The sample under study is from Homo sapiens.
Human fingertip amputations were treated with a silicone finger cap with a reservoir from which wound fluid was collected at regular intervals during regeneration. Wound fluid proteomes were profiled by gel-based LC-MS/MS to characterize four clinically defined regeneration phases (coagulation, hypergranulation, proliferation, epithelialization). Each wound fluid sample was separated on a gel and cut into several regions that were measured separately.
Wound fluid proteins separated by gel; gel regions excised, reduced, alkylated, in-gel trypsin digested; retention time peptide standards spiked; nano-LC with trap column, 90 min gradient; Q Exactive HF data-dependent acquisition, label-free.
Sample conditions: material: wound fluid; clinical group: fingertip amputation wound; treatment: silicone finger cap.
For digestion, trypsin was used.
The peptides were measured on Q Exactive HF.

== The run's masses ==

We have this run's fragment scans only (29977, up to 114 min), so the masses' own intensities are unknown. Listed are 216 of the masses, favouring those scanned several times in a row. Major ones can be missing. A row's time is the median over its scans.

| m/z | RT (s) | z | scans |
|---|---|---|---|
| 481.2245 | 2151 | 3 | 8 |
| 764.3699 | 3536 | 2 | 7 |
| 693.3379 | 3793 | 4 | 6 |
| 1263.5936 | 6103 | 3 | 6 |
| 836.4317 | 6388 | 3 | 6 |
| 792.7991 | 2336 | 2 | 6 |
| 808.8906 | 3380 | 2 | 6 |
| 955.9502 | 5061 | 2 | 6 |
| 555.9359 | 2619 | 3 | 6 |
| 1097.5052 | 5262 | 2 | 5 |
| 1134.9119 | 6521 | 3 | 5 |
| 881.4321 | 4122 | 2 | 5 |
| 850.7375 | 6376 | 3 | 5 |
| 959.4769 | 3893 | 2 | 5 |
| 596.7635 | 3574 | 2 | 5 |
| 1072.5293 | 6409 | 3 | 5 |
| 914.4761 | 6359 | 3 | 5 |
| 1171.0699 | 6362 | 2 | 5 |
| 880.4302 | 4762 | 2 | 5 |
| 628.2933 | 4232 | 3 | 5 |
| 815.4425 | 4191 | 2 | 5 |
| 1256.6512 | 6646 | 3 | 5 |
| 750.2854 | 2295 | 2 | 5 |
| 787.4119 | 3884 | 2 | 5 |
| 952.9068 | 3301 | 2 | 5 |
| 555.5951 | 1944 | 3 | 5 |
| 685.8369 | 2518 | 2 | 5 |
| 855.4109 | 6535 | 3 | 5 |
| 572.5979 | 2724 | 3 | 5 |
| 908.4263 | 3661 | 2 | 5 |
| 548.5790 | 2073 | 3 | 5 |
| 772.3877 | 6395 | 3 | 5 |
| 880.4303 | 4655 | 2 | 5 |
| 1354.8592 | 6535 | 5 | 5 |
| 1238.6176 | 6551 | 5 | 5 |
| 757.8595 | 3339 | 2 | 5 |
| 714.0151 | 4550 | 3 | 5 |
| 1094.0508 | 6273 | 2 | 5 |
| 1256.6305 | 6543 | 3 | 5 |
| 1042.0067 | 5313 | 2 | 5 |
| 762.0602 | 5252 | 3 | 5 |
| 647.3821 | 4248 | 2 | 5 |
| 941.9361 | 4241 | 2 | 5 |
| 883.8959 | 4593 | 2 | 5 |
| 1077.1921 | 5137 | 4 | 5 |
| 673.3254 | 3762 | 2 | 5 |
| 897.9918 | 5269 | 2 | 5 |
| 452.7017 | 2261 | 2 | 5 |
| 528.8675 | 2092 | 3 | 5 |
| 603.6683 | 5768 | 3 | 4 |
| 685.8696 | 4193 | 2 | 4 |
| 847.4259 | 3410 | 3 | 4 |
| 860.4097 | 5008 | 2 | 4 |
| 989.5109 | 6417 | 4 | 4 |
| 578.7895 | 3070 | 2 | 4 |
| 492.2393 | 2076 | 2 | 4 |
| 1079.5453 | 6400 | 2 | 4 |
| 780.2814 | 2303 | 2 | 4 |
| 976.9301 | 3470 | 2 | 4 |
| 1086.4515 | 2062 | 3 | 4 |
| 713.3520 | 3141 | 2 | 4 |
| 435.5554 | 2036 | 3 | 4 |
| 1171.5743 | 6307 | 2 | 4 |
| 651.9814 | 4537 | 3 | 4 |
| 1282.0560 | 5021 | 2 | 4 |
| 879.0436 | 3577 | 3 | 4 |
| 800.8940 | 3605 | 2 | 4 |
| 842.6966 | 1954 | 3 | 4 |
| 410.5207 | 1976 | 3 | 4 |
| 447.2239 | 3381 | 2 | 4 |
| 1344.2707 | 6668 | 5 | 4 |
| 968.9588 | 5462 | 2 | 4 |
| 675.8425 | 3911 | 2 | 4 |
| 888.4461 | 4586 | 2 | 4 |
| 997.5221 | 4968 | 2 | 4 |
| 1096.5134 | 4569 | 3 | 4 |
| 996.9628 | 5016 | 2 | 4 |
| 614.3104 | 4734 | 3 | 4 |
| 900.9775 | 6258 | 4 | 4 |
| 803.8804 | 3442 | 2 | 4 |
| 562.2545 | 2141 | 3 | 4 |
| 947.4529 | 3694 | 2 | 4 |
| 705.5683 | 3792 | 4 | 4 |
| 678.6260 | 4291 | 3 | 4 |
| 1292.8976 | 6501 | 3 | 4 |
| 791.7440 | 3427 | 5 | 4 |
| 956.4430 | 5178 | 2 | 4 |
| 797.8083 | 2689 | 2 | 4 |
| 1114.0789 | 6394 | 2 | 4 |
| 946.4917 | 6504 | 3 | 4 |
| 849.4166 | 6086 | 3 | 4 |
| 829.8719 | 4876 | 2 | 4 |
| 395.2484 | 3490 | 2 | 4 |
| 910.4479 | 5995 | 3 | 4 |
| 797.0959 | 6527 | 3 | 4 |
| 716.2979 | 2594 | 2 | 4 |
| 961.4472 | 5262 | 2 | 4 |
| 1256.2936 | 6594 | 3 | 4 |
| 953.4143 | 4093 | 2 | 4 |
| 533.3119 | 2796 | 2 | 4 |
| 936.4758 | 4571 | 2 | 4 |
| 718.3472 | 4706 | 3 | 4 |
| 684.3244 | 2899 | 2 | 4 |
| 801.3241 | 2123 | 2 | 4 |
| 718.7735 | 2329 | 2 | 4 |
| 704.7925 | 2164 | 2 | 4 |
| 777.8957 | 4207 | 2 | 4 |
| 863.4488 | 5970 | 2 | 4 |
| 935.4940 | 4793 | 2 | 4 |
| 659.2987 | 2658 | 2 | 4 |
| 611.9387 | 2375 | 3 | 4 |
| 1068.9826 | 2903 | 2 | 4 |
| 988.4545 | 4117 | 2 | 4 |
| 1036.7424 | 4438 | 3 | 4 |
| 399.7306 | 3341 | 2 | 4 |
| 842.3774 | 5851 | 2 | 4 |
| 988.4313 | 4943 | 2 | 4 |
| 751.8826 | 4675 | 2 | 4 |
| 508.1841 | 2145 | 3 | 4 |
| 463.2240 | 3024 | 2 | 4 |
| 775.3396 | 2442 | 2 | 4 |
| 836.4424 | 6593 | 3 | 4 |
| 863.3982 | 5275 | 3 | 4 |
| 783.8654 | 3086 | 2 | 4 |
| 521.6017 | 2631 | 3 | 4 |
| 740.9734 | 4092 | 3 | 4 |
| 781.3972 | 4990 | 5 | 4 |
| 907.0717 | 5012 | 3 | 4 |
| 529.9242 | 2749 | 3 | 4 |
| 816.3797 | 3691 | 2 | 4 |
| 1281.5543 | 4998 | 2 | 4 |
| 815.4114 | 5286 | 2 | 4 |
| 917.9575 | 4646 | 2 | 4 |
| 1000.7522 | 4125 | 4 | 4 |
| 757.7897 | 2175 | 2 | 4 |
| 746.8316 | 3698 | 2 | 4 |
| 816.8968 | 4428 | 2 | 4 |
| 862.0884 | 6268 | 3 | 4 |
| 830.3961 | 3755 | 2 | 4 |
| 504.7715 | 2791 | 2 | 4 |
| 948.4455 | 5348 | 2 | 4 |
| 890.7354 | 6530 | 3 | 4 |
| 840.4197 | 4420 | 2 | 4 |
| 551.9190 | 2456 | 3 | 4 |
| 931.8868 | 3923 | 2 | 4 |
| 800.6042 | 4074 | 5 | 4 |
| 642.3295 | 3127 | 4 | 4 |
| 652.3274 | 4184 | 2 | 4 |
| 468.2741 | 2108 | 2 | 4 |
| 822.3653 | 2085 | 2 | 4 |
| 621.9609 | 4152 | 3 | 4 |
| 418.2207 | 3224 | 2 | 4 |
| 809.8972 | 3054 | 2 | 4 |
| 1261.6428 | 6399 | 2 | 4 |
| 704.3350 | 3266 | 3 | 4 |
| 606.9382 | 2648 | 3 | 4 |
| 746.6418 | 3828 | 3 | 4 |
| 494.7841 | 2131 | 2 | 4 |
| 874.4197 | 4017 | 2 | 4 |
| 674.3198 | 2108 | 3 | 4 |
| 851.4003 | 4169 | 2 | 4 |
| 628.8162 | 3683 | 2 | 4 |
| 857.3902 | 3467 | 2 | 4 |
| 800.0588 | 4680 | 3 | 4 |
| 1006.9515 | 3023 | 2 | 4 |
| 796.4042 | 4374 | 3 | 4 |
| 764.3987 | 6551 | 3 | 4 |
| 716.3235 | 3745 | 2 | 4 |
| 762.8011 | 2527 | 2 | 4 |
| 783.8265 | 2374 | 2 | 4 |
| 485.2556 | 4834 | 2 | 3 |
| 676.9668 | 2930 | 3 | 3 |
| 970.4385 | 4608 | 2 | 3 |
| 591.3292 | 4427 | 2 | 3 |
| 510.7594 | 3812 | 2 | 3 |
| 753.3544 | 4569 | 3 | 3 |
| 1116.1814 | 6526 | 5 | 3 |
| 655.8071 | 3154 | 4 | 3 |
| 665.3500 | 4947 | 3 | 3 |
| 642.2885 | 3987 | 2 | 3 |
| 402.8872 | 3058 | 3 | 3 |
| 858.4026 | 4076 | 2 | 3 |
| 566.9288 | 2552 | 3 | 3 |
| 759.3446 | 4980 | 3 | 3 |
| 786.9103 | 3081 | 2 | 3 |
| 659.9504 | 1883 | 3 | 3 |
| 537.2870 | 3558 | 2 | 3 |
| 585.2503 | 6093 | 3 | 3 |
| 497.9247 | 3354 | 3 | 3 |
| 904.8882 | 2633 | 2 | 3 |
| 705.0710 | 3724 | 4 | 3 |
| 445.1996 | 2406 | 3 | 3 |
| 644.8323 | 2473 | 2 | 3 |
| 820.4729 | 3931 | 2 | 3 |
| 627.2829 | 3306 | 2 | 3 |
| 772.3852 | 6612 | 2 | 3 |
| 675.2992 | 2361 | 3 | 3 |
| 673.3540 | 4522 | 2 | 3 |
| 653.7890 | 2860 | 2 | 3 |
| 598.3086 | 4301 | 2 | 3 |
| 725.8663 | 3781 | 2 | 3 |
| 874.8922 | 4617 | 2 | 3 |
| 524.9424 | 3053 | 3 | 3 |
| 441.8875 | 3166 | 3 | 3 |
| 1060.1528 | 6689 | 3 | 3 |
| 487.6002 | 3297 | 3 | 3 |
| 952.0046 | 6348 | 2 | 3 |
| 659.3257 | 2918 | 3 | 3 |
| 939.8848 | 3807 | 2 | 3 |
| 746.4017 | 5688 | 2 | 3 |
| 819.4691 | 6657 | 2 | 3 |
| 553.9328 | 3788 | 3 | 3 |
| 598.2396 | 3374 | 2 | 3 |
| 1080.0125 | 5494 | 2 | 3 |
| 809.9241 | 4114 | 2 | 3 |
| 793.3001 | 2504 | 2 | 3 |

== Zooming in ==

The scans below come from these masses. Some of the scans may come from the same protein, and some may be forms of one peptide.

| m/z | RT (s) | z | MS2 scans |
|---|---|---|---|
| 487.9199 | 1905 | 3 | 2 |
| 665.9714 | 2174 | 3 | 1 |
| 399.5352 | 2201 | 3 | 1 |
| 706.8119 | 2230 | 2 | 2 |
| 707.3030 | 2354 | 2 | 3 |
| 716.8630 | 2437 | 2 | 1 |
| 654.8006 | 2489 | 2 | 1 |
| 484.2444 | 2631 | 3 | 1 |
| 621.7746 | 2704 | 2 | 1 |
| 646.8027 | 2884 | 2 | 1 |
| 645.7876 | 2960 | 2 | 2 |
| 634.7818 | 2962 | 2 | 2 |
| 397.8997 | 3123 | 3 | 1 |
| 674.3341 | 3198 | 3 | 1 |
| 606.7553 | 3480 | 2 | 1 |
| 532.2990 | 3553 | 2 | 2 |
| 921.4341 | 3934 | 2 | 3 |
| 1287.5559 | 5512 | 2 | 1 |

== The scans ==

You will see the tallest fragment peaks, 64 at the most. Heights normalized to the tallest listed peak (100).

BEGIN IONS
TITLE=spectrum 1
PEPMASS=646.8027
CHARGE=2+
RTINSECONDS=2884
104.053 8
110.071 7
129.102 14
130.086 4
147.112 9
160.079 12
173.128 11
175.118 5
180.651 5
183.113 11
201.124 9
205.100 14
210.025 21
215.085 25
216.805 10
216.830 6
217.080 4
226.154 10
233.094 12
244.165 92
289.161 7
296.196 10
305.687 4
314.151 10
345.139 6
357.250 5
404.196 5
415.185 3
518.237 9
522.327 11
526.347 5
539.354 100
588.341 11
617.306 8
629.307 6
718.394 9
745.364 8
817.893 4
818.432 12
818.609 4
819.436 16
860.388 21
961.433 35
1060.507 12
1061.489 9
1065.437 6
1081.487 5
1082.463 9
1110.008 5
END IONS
Likeliest peptide: MTVTDQVNC(cam)PK
Reliability: secure, 99%
Protein: Apolipoprotein D (APOD, P05090)
Annotated peaks:
104.053,Imm-M
129.102,y1-H2O
130.086,y1-NH3
147.112,y1
173.128,int. TV-CO
183.113,int. TV-H2O
201.124,int. TV
205.100,a2
215.085,b2-H2O
217.080,int. TD
226.154,y2-H2O
233.094,b2
244.165,y2
314.151,b3-H2O
345.139,int. TDQ
404.196,y3
518.237,y4
617.306,y5
745.364,y6
860.388,y7
961.433,y8
1060.507,y9

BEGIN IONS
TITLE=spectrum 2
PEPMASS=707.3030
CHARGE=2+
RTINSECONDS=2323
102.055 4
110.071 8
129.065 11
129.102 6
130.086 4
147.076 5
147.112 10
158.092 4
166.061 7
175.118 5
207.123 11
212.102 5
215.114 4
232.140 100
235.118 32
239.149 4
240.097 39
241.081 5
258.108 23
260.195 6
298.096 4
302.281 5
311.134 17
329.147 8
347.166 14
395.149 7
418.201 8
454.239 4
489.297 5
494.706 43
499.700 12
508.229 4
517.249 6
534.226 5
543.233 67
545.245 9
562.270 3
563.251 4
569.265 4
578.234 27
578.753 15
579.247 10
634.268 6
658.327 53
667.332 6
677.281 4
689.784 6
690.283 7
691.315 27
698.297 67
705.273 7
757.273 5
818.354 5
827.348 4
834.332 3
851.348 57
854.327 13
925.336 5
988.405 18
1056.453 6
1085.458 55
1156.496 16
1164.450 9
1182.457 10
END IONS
Likeliest peptide: EQAPHC(cam)IC(cam)AN(deam)GR
Reliability: secure, 99%
Protein: Alpha-2-macroglobulin (A2M, P01023)
Annotated peaks:
102.055,a1
110.071,Imm-H
158.092,y1-NH3
175.118,y1
207.123,int. PH-CO
215.114,y2-NH3
232.140,y2
235.118,int. PH
240.097,b2-H2O
241.081,b2-NH3
258.108,b2
298.096,int. HC(cam)
311.134,b3-H2O
329.147,b3
347.166,y3
395.149,int. PHC(cam)
418.201,y4
494.706,y8++
508.229,int. PHC(cam)I
534.226,b9++
543.233,y9++
545.245,b5-H2O
563.251,b5
578.234,y5
578.753,y10++
634.268,y11-NH3++
691.315,y6
698.297,parent-H2O++
705.273,b6-H2O
818.354,b7-H2O
851.348,y7
988.405,y8
1085.458,y9
1156.496,y10
1164.450,b10-H2O
1182.457,b10

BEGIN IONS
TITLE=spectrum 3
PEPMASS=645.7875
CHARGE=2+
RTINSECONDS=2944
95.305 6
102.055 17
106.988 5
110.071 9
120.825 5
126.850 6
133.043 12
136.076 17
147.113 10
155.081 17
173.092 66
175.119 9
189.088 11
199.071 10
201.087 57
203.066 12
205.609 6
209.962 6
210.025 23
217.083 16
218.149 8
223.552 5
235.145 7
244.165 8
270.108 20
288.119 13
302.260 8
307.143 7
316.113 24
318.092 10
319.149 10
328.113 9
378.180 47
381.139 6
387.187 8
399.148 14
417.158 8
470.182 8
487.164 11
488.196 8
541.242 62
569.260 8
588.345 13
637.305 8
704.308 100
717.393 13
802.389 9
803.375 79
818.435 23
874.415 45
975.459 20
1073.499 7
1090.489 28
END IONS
Likeliest peptide: AEDTAVYYC(cam)AK
Reliability: secure, 99%
Protein: Immunoglobulin heavy variable 3-23 (IGHV3-23, P01764) (or a close relative)
Annotated peaks:
102.055,Imm-E
133.043,Imm-C(cam)
136.076,Imm-Y
147.113,y1
173.092,a2
189.088,int. DT-CO
199.071,int. DT-H2O
201.087,b2
217.083,int. DT
218.149,y2
288.119,a3
316.113,b3
378.180,y3
387.187,int. DTAV
399.148,b4-H2O
417.158,b4
487.164,int. YYC(cam)
488.196,b5
541.242,y4
569.260,b6-H2O
704.308,y5
803.375,y6
874.415,y7
975.459,y8
1090.489,y9

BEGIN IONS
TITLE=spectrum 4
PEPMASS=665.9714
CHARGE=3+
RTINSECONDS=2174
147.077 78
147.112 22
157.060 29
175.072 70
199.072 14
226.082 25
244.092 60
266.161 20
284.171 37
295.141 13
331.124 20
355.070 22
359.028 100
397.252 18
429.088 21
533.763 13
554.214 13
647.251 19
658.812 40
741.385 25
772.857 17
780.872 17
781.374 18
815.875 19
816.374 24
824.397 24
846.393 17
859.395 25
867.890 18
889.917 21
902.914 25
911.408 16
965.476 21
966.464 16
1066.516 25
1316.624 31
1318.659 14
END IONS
Likeliest peptide: SSSSSSR(cit)SYTSHTNEIHK
Reliability: probable, 90%
Protein: Complement component C7 (C7, P10643)
Annotated peaks:
147.077,a2
147.112,y1
157.060,b2-H2O
175.072,b2
244.092,b3-H2O
266.161,y2-H2O
284.171,y2
331.124,b4-H2O
397.252,y3
533.763,y9++
658.812,y11++
741.385,y6
780.872,y13++
781.374,y13++ iso1
815.875,y14-NH3++
816.374,y14-NH3++ iso1
824.397,y14++
859.395,y15-NH3++
867.890,y15++
902.914,y16-NH3++
911.408,y16++
965.476,y8
1066.516,y9
1316.624,y11

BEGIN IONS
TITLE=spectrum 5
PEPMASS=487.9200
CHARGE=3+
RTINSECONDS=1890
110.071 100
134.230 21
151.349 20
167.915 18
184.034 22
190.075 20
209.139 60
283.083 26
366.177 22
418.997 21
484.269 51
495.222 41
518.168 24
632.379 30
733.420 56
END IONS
Likeliest peptide: HVEEPHTETVRK
Reliability: probable, 85%
Protein: Alpha-2-macroglobulin (A2M, P01023)
Annotated peaks:
110.071,Imm-H
209.139,a2
366.177,b3
484.269,y8++
495.222,b4
632.379,y5
733.420,y6

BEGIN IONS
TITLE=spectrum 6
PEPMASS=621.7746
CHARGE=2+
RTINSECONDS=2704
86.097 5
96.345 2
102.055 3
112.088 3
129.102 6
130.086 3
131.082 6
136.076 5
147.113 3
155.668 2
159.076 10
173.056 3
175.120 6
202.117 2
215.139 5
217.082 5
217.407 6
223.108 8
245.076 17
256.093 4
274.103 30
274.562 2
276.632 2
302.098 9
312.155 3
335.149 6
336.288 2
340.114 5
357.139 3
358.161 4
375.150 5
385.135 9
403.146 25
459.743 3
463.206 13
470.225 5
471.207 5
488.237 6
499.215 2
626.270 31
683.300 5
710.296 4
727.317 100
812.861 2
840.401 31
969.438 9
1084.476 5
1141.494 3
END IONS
Likeliest peptide: TGDEITYQC(cam)R
Reliability: secure, 99%
Protein: Complement factor H (CFH, P08603)
Annotated peaks:
86.097,Imm-L/I
102.055,Imm-E
112.088,Imm-R-NH3
131.082,a2
136.076,Imm-Y
159.076,b2
173.056,int. GD
175.120,y1
215.139,int. IT
217.082,int. DE-CO
245.076,int. DE
256.093,b3-H2O
274.103,b3
302.098,int. GDE
335.149,y2
358.161,int. DEI
375.150,a4
385.135,b4-H2O
403.146,b4
463.206,y3
626.270,y4
710.296,y5-NH3
727.317,y5
840.401,y6
969.438,y7
1084.476,y8
1141.494,y9

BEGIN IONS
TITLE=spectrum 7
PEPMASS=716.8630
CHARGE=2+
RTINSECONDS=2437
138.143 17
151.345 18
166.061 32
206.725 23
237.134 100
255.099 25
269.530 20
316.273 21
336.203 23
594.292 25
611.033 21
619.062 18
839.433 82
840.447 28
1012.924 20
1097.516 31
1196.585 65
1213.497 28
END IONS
Likeliest peptide: VHVEEPHTETVR
Reliability: probable, 85%
Protein: Alpha-2-macroglobulin (A2M, P01023)
Annotated peaks:
237.134,b2
336.203,b3
594.292,b5
839.433,y7
1097.516,y9
1196.585,y10

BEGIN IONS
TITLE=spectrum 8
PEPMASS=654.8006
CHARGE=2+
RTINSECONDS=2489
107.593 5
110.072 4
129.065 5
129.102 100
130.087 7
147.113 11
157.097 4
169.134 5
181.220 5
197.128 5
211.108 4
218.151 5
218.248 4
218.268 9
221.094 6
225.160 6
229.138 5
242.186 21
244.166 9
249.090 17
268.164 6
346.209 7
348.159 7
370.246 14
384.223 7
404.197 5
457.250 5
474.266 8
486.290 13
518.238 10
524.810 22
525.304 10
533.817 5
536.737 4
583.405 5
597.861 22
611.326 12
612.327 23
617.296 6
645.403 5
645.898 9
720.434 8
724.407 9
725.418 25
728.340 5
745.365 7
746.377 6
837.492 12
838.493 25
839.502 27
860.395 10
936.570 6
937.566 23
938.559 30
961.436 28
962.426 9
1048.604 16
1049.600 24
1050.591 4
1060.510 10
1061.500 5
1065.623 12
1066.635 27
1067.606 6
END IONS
Relative to scan 1, this peptide measures about 16.00 Da heavier. Shared peaks include scan 1's y1, y2, y3, y4, y6, y7, y8 and y9. Moved by the same mass: scan 1's b2 to 249.090.
Likeliest peptide: M(ox)TVTDQVNC(cam)PK
Reliability: secure, 99%
Protein: Apolipoprotein D (APOD, P05090)
Annotated peaks:
129.102,y1-H2O
130.087,y1-NH3
147.113,y1
221.094,a2
244.166,y2
249.090,b2
348.159,b3
404.197,y3
518.238,y4
728.340,y6-NH3
745.365,y6
860.395,y7
961.436,y8
1060.510,y9
Likely co-fragmented peptide: LKQVLLHQQAK (2+), giving y2 218.151, b2 242.186, y3 346.209, b3 370.246, y4 474.266, y5 611.326, y6 724.407, y7 837.492

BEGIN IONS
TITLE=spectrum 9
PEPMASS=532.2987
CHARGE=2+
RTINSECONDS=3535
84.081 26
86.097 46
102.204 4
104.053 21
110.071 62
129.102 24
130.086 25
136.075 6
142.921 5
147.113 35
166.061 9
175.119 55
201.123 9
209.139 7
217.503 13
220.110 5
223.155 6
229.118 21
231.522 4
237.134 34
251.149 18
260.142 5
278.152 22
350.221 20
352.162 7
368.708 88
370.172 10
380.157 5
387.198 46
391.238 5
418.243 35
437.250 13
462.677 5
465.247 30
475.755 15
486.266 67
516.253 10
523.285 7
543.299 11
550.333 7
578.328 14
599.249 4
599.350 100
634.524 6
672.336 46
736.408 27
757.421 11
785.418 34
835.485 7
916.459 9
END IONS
Likeliest peptide: IDVHLVPDR
Reliability: secure, 99%
Protein: Complement factor H (CFH, P08603)
Annotated peaks:
86.097,Imm-L/I
110.071,Imm-H
175.119,y1
201.123,a2
209.139,int. VH-CO
223.155,int. HL-CO
229.118,b2
237.134,int. VH
251.149,int. HL
350.221,int. VHL
352.162,int. DVH
368.708,y6++
370.172,y3-NH3
387.198,y3
418.243,y7++
437.250,a4
465.247,b4
475.755,y8++
486.266,y4
550.333,a5
578.328,b5
599.350,y5
736.408,y6

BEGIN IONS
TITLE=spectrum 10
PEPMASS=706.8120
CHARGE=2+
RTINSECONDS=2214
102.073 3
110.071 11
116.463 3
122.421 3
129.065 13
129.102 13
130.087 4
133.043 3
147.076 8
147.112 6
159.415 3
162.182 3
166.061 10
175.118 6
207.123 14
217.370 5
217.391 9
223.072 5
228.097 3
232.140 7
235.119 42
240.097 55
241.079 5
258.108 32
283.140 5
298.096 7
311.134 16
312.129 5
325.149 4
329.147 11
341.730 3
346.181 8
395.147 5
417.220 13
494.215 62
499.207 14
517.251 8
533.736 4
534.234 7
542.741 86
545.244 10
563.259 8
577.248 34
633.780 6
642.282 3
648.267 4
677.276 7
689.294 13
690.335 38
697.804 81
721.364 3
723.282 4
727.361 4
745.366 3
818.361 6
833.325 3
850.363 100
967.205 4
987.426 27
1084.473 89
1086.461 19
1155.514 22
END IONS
Against scan 2, this peptide measures about 0.98 Da lighter. Shared peaks include scan 2's b2, b3, b5, y1 and y2. Moved by the same mass: that scan's y3 to 346.181, y4 to 417.220, y5 to 577.248, y6 to 690.335, y7 to 850.363.
Likeliest peptide: EQAPHC(cam)IC(cam)ANGR
Reliability: secure, 99%
Protein: Alpha-2-macroglobulin (A2M, P01023)
Annotated peaks:
110.071,Imm-H
133.043,Imm-C(cam)
175.118,y1
207.123,int. PH-CO
232.140,y2
235.119,int. PH
240.097,b2-H2O
241.079,b2-NH3
258.108,b2
298.096,int. HC(cam)
311.134,b3-H2O
329.147,b3
346.181,y3
395.147,int. PHC(cam)
417.220,y4
494.215,y8++
542.741,y9++
545.244,b5-H2O
563.259,b5
577.248,y5
633.780,y11-NH3++
642.282,y11++
690.335,y6
697.804,parent-H2O++
723.282,b6
818.361,b7-H2O
850.363,y7
987.426,y8
1084.473,y9
1155.514,y10

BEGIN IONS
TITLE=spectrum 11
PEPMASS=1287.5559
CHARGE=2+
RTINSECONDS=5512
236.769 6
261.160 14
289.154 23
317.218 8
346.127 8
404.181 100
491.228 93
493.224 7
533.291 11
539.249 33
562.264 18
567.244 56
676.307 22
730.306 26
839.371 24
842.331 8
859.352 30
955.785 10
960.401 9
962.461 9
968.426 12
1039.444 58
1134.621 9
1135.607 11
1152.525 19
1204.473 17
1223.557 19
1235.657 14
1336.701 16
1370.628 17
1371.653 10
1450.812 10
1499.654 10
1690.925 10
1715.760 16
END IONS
Likeliest peptide: (+26)-VYDYYETDEFAIAEYNAPC(cam)SK
Reliability: probable, 90%
Protein: Alpha-2-macroglobulin (A2M, P01023)
Annotated peaks:
261.160,a2
289.154,b2
346.127,int. ETD
404.181,b3
491.228,y4
539.249,a4
562.264,y5
567.244,b4
676.307,y6
730.306,b5
839.371,y7
859.352,b6
960.401,b7
968.426,y8
1039.444,y9
1152.525,y10
1204.473,b9
1223.557,y11
1370.628,y12
1499.654,y13
1715.760,y15

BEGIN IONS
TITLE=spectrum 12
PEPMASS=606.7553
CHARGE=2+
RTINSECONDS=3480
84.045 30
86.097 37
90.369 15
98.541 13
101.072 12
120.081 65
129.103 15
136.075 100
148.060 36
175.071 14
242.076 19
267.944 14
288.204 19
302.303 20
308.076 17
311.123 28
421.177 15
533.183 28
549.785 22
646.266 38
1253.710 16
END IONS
Likeliest peptide: M(ox)C(cam)PQLQQYE
Reliability: secure, 99%
Protein: Alpha-2-macroglobulin (A2M, P01023)
Annotated peaks:
84.045,Imm-E-H2O
86.097,Imm-L/I
101.072,Imm-Q
136.075,Imm-Y
148.060,y1
308.076,b2
311.123,y2
533.183,b4
646.266,b5

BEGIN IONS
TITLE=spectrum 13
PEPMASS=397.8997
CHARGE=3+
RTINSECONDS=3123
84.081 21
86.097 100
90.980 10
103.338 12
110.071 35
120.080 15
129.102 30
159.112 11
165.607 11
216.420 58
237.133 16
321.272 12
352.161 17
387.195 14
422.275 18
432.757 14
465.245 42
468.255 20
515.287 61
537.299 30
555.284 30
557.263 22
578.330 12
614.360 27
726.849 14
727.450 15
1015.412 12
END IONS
Relative to scan 9, the neutral mass is about 128.09 Da heavier. The peaks in common include scan 9's b4 and b5. Shifted by that mass, divided by the ion's charge: that scan's y3 to 515.287 (y4 here), y4 to 614.360 (y5 here), y5 to 727.450 (y6 here), y6++ to 432.757 (y7++ here).
Likeliest peptide: IDVHLVPDRK
Reliability: probable, 90%
Protein: Complement factor H (CFH, P08603)
Annotated peaks:
84.081,Imm-K-NH3
86.097,Imm-L/I
110.071,Imm-H
129.102,y1-H2O
237.133,int. VH
352.161,int. DVH
432.757,y7++
465.245,b4
468.255,int. VPDR
515.287,y4
578.330,b5
614.360,y5
727.450,y6

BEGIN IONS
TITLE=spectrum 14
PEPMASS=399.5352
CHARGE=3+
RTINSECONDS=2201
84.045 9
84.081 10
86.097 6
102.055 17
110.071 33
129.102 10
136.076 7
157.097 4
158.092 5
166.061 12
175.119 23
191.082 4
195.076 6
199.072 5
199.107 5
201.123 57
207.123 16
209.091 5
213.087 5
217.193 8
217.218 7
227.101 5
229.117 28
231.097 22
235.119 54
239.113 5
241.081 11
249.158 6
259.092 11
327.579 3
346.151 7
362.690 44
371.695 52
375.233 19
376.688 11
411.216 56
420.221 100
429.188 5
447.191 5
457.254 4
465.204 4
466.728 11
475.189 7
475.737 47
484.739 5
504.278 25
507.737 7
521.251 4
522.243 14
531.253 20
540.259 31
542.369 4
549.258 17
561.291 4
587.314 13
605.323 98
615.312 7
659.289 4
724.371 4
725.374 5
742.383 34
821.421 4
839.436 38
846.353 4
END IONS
Likeliest peptide: VEEPHTETVR
Reliability: secure, 99%
Protein: Alpha-2-macroglobulin (A2M, P01023)
Annotated peaks:
84.045,Imm-E-H2O
102.055,Imm-E
110.071,Imm-H
158.092,y1-NH3
175.119,y1
199.107,int. EP-CO
201.123,a2
207.123,int. PH-CO
209.091,int. EP-H2O
213.087,int. TE-H2O
227.101,int. EP
229.117,b2
231.097,int. TE
235.119,int. PH
239.113,int. HT
241.081,int. EE-H2O
259.092,int. EE
362.690,y6-H2O++
371.695,y6++
375.233,y3
411.216,y7-H2O++
420.221,y7++
465.204,int. EPHT
475.737,y8-H2O++
484.739,y8++
504.278,y4
540.259,y9-H2O++
549.258,y9++
587.314,y5-H2O
605.323,y5
724.371,y6-H2O
742.383,y6
821.421,y7-H2O
839.436,y7

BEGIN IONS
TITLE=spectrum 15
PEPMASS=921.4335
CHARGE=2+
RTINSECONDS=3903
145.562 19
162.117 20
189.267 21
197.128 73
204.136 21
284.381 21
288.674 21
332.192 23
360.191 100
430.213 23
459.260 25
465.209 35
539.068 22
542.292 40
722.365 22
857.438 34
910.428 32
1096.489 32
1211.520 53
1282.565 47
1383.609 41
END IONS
Likeliest peptide: (+26)-LGYVTADGETSGSITC(cam)GK
Reliability: probable, 85%
Protein: Complement factor H (CFH, P08603)
Annotated peaks:
197.128,b2
204.136,y2
332.192,a3
360.191,b3
459.260,b4
465.209,y4
542.292,b5-H2O
910.428,y9
1096.489,y11
1211.520,y12
1282.565,y13
1383.609,y14

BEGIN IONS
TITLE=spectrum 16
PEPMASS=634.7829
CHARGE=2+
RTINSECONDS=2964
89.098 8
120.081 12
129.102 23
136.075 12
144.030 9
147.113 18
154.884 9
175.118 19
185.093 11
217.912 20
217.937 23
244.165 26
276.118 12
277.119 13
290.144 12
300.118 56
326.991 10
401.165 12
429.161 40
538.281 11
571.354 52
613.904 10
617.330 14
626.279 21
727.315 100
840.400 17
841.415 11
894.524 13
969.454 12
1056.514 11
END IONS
Compared with scan 6, the neutral mass is about 26.02 Da heavier. Recurring here: that scan's y1, y4, y5, y6 and y7. Moved by the same mass: that scan's b2 to 185.093, b3 to 300.118, b4 to 429.161.
Likeliest peptide: (+26)-TGDEITYQC(cam)R
Reliability: probable, 90%
Protein: Complement factor H (CFH, P08603)
Annotated peaks:
136.075,Imm-Y
175.118,y1
185.093,b2
300.118,b3
401.165,a4
429.161,b4
626.279,y4
727.315,y5
840.400,y6
969.454,y7

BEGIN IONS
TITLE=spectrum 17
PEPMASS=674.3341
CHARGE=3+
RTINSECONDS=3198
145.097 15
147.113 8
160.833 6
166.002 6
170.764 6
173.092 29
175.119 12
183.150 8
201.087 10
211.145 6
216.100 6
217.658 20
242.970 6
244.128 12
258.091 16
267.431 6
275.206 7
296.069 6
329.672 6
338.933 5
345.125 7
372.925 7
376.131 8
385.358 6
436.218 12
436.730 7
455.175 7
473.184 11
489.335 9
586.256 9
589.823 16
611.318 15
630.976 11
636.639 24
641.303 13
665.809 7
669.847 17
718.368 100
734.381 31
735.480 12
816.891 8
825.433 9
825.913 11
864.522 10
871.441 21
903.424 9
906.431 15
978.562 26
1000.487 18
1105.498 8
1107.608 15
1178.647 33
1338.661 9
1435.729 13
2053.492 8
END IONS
Likeliest peptide: IPC(cam)SQPPQIEHGTINSSR
Reliability: probable, 90%
Protein: Complement factor H (CFH, P08603)
Annotated peaks:
175.119,y1
183.150,a2
211.145,b2
345.125,int. PC(cam)S
376.131,int. C(cam)SQ
436.218,y8++
473.184,int. PC(cam)SQ
586.256,b5
636.639,y17+++
669.847,y12++
718.368,y13++
734.381,y7
825.913,y15++
871.441,y8
1000.487,y9
1338.661,y12
1435.729,y13

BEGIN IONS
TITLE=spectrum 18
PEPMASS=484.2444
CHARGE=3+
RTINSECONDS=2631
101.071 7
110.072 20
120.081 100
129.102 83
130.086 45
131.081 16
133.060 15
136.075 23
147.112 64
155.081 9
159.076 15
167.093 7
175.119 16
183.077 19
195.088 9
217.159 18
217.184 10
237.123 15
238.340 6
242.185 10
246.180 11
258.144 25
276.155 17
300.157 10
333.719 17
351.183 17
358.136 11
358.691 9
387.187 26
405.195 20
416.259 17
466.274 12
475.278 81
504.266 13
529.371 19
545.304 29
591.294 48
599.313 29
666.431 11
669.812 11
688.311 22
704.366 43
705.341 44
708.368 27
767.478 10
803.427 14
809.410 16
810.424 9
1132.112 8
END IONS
Likeliest peptide: LKQNDFNSVEEK
Reliability: secure, 99%
Protein: Complement component C7 (C7, P10643)
Annotated peaks:
101.071,Imm-Q
120.081,Imm-F
129.102,y1-H2O
130.086,y1-NH3
147.112,y1
242.185,b2
258.144,y2-H2O
276.155,y2
300.157,b5++
358.136,int. QND
387.187,y3-H2O
405.195,y3
466.274,b4-H2O
504.266,y4
591.294,y5
599.313,b5
688.311,y6-NH3
705.341,y6

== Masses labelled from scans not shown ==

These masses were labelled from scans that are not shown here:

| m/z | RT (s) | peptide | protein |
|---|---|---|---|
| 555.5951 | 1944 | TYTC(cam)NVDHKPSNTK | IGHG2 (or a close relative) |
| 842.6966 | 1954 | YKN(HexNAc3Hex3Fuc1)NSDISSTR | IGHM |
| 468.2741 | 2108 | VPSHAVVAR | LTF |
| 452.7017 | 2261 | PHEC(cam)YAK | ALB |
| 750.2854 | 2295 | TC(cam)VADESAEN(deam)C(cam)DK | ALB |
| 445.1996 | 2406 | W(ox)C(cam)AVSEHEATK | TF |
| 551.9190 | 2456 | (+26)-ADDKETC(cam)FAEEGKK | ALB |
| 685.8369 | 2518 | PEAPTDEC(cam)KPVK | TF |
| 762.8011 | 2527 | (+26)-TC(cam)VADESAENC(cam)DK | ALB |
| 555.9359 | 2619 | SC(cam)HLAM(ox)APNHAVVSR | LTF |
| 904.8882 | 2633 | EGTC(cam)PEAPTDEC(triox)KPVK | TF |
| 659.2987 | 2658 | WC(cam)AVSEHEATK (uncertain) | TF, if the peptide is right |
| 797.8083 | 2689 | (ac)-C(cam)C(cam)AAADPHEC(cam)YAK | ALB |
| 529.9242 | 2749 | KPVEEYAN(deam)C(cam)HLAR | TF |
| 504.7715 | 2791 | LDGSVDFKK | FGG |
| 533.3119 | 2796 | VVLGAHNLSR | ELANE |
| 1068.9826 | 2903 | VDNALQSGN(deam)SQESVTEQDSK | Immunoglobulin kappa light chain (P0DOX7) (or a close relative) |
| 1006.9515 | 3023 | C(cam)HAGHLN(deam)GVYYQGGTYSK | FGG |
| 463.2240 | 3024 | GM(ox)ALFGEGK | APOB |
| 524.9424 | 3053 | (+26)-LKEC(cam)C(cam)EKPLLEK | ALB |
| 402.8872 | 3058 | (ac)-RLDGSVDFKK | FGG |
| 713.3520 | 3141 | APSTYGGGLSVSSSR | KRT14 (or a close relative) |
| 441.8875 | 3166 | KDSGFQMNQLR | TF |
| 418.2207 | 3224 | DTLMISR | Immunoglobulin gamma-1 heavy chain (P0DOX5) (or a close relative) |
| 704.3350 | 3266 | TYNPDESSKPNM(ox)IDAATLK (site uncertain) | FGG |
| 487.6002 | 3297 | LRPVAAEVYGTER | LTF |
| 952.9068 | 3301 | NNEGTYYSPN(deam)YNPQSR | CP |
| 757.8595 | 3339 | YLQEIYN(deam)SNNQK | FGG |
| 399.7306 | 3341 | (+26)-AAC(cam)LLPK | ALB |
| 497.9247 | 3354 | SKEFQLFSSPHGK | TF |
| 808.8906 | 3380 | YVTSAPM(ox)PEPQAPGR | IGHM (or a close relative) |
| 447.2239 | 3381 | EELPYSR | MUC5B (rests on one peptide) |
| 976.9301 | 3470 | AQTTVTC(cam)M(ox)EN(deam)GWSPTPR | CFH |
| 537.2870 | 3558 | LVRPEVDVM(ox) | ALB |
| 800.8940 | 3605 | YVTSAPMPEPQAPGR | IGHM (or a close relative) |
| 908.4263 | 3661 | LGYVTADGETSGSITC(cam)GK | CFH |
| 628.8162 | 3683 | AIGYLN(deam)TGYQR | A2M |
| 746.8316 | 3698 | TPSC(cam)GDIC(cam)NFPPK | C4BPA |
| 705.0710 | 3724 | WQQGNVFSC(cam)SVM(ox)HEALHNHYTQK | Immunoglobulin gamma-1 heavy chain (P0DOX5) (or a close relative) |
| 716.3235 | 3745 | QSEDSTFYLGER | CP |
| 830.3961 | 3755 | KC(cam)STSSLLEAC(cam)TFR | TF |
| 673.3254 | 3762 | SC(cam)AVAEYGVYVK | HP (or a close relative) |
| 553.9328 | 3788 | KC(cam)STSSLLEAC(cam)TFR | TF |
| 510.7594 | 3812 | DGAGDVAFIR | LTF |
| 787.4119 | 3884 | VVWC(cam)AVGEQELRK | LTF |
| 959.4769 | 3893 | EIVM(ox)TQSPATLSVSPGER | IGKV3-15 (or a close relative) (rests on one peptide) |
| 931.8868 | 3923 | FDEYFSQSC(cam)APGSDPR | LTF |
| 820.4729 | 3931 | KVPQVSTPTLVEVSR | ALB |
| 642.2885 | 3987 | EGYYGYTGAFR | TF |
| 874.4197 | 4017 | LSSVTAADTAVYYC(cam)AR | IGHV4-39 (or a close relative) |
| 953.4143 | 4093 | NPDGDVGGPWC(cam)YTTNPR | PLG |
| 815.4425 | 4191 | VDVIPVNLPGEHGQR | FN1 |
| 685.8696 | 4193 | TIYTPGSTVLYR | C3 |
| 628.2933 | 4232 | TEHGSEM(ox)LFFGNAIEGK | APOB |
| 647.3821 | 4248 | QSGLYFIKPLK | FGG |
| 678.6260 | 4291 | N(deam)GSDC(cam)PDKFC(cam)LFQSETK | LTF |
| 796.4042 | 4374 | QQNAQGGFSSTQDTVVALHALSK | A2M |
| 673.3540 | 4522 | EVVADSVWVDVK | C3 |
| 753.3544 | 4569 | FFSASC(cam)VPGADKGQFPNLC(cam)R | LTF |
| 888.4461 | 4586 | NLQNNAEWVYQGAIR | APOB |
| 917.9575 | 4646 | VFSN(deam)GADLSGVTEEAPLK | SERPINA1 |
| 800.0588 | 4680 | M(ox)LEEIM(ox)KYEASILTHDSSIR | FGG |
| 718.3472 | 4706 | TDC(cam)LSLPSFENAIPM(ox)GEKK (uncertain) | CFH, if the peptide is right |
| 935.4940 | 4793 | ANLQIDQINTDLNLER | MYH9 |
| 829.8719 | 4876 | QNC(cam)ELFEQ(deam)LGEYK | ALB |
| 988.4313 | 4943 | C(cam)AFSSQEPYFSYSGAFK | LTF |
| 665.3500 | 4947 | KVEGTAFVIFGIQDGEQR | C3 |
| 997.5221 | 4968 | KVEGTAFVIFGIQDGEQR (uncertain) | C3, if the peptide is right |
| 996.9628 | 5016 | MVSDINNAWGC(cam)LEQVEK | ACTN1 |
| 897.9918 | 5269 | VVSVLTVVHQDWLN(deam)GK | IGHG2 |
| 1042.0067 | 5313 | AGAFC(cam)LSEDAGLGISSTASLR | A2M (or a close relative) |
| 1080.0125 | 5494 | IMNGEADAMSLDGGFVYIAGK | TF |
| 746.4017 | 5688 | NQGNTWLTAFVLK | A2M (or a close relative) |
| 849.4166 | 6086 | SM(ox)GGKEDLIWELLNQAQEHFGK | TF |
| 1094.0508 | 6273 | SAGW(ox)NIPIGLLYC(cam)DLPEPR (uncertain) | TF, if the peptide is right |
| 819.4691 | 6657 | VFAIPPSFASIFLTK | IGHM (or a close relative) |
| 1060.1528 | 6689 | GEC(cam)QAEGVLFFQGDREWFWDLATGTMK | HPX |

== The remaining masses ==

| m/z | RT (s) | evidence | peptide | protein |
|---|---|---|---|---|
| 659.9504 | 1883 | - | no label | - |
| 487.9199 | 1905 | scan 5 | HVEEPHTETVRK | A2M |
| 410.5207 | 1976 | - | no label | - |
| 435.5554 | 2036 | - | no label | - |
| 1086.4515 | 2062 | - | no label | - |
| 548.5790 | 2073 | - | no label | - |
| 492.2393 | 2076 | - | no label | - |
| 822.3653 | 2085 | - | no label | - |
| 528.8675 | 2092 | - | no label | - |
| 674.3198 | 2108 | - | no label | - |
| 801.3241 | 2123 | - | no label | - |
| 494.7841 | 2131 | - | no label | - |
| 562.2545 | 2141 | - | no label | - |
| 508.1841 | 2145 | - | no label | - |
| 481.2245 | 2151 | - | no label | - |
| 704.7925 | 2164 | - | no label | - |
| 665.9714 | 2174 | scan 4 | SSSSSSR(cit)SYTSHTNEIHK | C7 |
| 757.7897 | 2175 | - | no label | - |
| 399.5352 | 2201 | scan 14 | VEEPHTETVR | A2M |
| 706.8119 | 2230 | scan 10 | EQAPHC(cam)IC(cam)ANGR | A2M |
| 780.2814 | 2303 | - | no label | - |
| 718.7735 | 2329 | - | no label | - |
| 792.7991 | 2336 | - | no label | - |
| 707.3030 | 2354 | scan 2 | EQAPHC(cam)IC(cam)AN(deam)GR | A2M |
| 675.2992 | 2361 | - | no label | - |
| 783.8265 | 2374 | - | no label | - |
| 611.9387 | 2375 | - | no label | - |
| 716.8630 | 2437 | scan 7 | VHVEEPHTETVR | A2M |
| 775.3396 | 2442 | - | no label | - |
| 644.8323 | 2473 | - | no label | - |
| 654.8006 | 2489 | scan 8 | M(ox)TVTDQVNC(cam)PK | APOD |
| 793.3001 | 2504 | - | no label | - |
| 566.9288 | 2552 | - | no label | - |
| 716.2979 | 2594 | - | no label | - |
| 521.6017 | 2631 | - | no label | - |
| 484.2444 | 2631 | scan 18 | LKQNDFNSVEEK | C7 |
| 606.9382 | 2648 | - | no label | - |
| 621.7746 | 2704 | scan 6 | TGDEITYQC(cam)R | CFH |
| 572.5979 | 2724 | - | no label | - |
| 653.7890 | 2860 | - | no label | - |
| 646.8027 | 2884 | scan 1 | MTVTDQVNC(cam)PK | APOD |
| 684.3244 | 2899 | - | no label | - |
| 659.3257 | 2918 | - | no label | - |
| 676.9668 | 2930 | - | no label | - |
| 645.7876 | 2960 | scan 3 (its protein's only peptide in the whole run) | AEDTAVYYC(cam)AK | IGHV3-23 (or a close relative) (rests on one peptide) |
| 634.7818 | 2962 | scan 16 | (+26)-TGDEITYQC(cam)R | CFH |
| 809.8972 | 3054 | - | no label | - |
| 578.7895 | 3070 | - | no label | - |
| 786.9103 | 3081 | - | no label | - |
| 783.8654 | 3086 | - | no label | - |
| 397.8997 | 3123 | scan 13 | IDVHLVPDRK | CFH |
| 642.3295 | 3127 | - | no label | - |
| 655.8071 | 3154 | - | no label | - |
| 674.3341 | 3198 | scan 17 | IPC(cam)SQPPQIEHGTINSSR | CFH |
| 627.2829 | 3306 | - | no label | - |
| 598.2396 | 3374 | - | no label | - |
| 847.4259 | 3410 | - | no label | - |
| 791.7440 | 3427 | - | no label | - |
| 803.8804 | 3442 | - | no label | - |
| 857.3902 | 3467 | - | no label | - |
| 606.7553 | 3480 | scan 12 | M(ox)C(cam)PQLQQYE | A2M |
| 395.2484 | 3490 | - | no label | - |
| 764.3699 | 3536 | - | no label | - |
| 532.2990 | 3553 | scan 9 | IDVHLVPDR | CFH |
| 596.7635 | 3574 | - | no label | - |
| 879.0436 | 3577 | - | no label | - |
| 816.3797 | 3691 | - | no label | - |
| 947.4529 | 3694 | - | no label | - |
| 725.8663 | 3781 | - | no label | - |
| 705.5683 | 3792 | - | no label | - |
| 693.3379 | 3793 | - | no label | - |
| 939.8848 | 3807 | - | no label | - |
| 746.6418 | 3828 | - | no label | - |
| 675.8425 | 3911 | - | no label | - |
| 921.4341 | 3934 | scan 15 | (+26)-LGYVTADGETSGSITC(cam)GK | CFH |
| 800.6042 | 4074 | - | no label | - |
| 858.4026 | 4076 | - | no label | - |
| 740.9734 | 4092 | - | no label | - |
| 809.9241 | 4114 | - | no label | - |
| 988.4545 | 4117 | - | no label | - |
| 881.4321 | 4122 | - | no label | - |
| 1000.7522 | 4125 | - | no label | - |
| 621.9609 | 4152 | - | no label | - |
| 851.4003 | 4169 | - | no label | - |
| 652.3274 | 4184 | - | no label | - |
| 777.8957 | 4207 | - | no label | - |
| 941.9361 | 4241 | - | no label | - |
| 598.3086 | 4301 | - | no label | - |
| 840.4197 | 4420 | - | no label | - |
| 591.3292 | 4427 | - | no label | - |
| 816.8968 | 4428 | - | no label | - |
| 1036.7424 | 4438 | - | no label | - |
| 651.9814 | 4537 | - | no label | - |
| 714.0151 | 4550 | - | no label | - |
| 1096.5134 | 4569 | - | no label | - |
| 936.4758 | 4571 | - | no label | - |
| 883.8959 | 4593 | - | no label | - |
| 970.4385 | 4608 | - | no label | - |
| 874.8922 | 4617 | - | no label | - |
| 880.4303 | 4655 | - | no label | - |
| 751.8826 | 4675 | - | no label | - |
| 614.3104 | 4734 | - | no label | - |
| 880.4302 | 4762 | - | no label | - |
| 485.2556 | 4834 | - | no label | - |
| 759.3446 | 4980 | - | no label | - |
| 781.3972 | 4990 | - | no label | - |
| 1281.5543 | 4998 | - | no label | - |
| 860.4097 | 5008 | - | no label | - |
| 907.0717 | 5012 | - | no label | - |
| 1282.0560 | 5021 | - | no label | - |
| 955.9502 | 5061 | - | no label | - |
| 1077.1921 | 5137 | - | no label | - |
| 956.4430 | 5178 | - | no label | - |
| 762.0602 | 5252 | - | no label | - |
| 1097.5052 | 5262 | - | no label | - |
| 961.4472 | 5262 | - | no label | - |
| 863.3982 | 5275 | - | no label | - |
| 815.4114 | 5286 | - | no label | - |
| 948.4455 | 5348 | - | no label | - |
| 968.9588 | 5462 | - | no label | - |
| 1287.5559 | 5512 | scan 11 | (+26)-VYDYYETDEFAIAEYNAPC(cam)SK | A2M |
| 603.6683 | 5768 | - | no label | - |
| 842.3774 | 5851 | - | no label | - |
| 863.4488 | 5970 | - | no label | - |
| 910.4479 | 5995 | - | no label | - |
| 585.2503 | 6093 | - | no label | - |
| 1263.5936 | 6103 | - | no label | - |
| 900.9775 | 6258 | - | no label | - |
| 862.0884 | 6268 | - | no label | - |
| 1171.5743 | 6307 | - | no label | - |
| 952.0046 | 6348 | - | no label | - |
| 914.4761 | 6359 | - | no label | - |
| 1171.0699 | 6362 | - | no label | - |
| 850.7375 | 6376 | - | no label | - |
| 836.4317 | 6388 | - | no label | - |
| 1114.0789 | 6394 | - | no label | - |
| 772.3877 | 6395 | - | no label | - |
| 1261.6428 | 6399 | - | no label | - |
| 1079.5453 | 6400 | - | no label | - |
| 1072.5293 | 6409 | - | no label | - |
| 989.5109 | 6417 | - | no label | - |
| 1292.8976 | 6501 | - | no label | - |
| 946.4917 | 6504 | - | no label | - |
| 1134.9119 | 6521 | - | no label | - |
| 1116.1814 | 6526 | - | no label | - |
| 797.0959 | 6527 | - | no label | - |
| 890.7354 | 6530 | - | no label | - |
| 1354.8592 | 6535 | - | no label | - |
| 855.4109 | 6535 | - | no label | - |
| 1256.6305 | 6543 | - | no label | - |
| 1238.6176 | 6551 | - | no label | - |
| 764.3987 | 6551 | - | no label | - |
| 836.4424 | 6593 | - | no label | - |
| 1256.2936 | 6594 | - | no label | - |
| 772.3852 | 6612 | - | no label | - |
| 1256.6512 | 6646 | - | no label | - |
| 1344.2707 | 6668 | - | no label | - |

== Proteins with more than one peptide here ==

- Scans 2, 5, 7, 10, 11, 12 and 14: 6 peptides of Alpha-2-macroglobulin (A2M, P01023). These scans cover residues 688-696, 721-733, 842-853 and 1449-1469 of its 1474 residues.
- Scans 4 and 18: 2 peptides of Complement component C7 (C7, P10643). These scans cover residues 227-244 and 324-335 of its 843 residues.
- Scans 6, 9, 13, 15, 16 and 17: 5 peptides of Complement factor H (CFH, P08603). These scans cover residues 286-295, 479-496, 574-583 and 868-885 of its 1231 residues.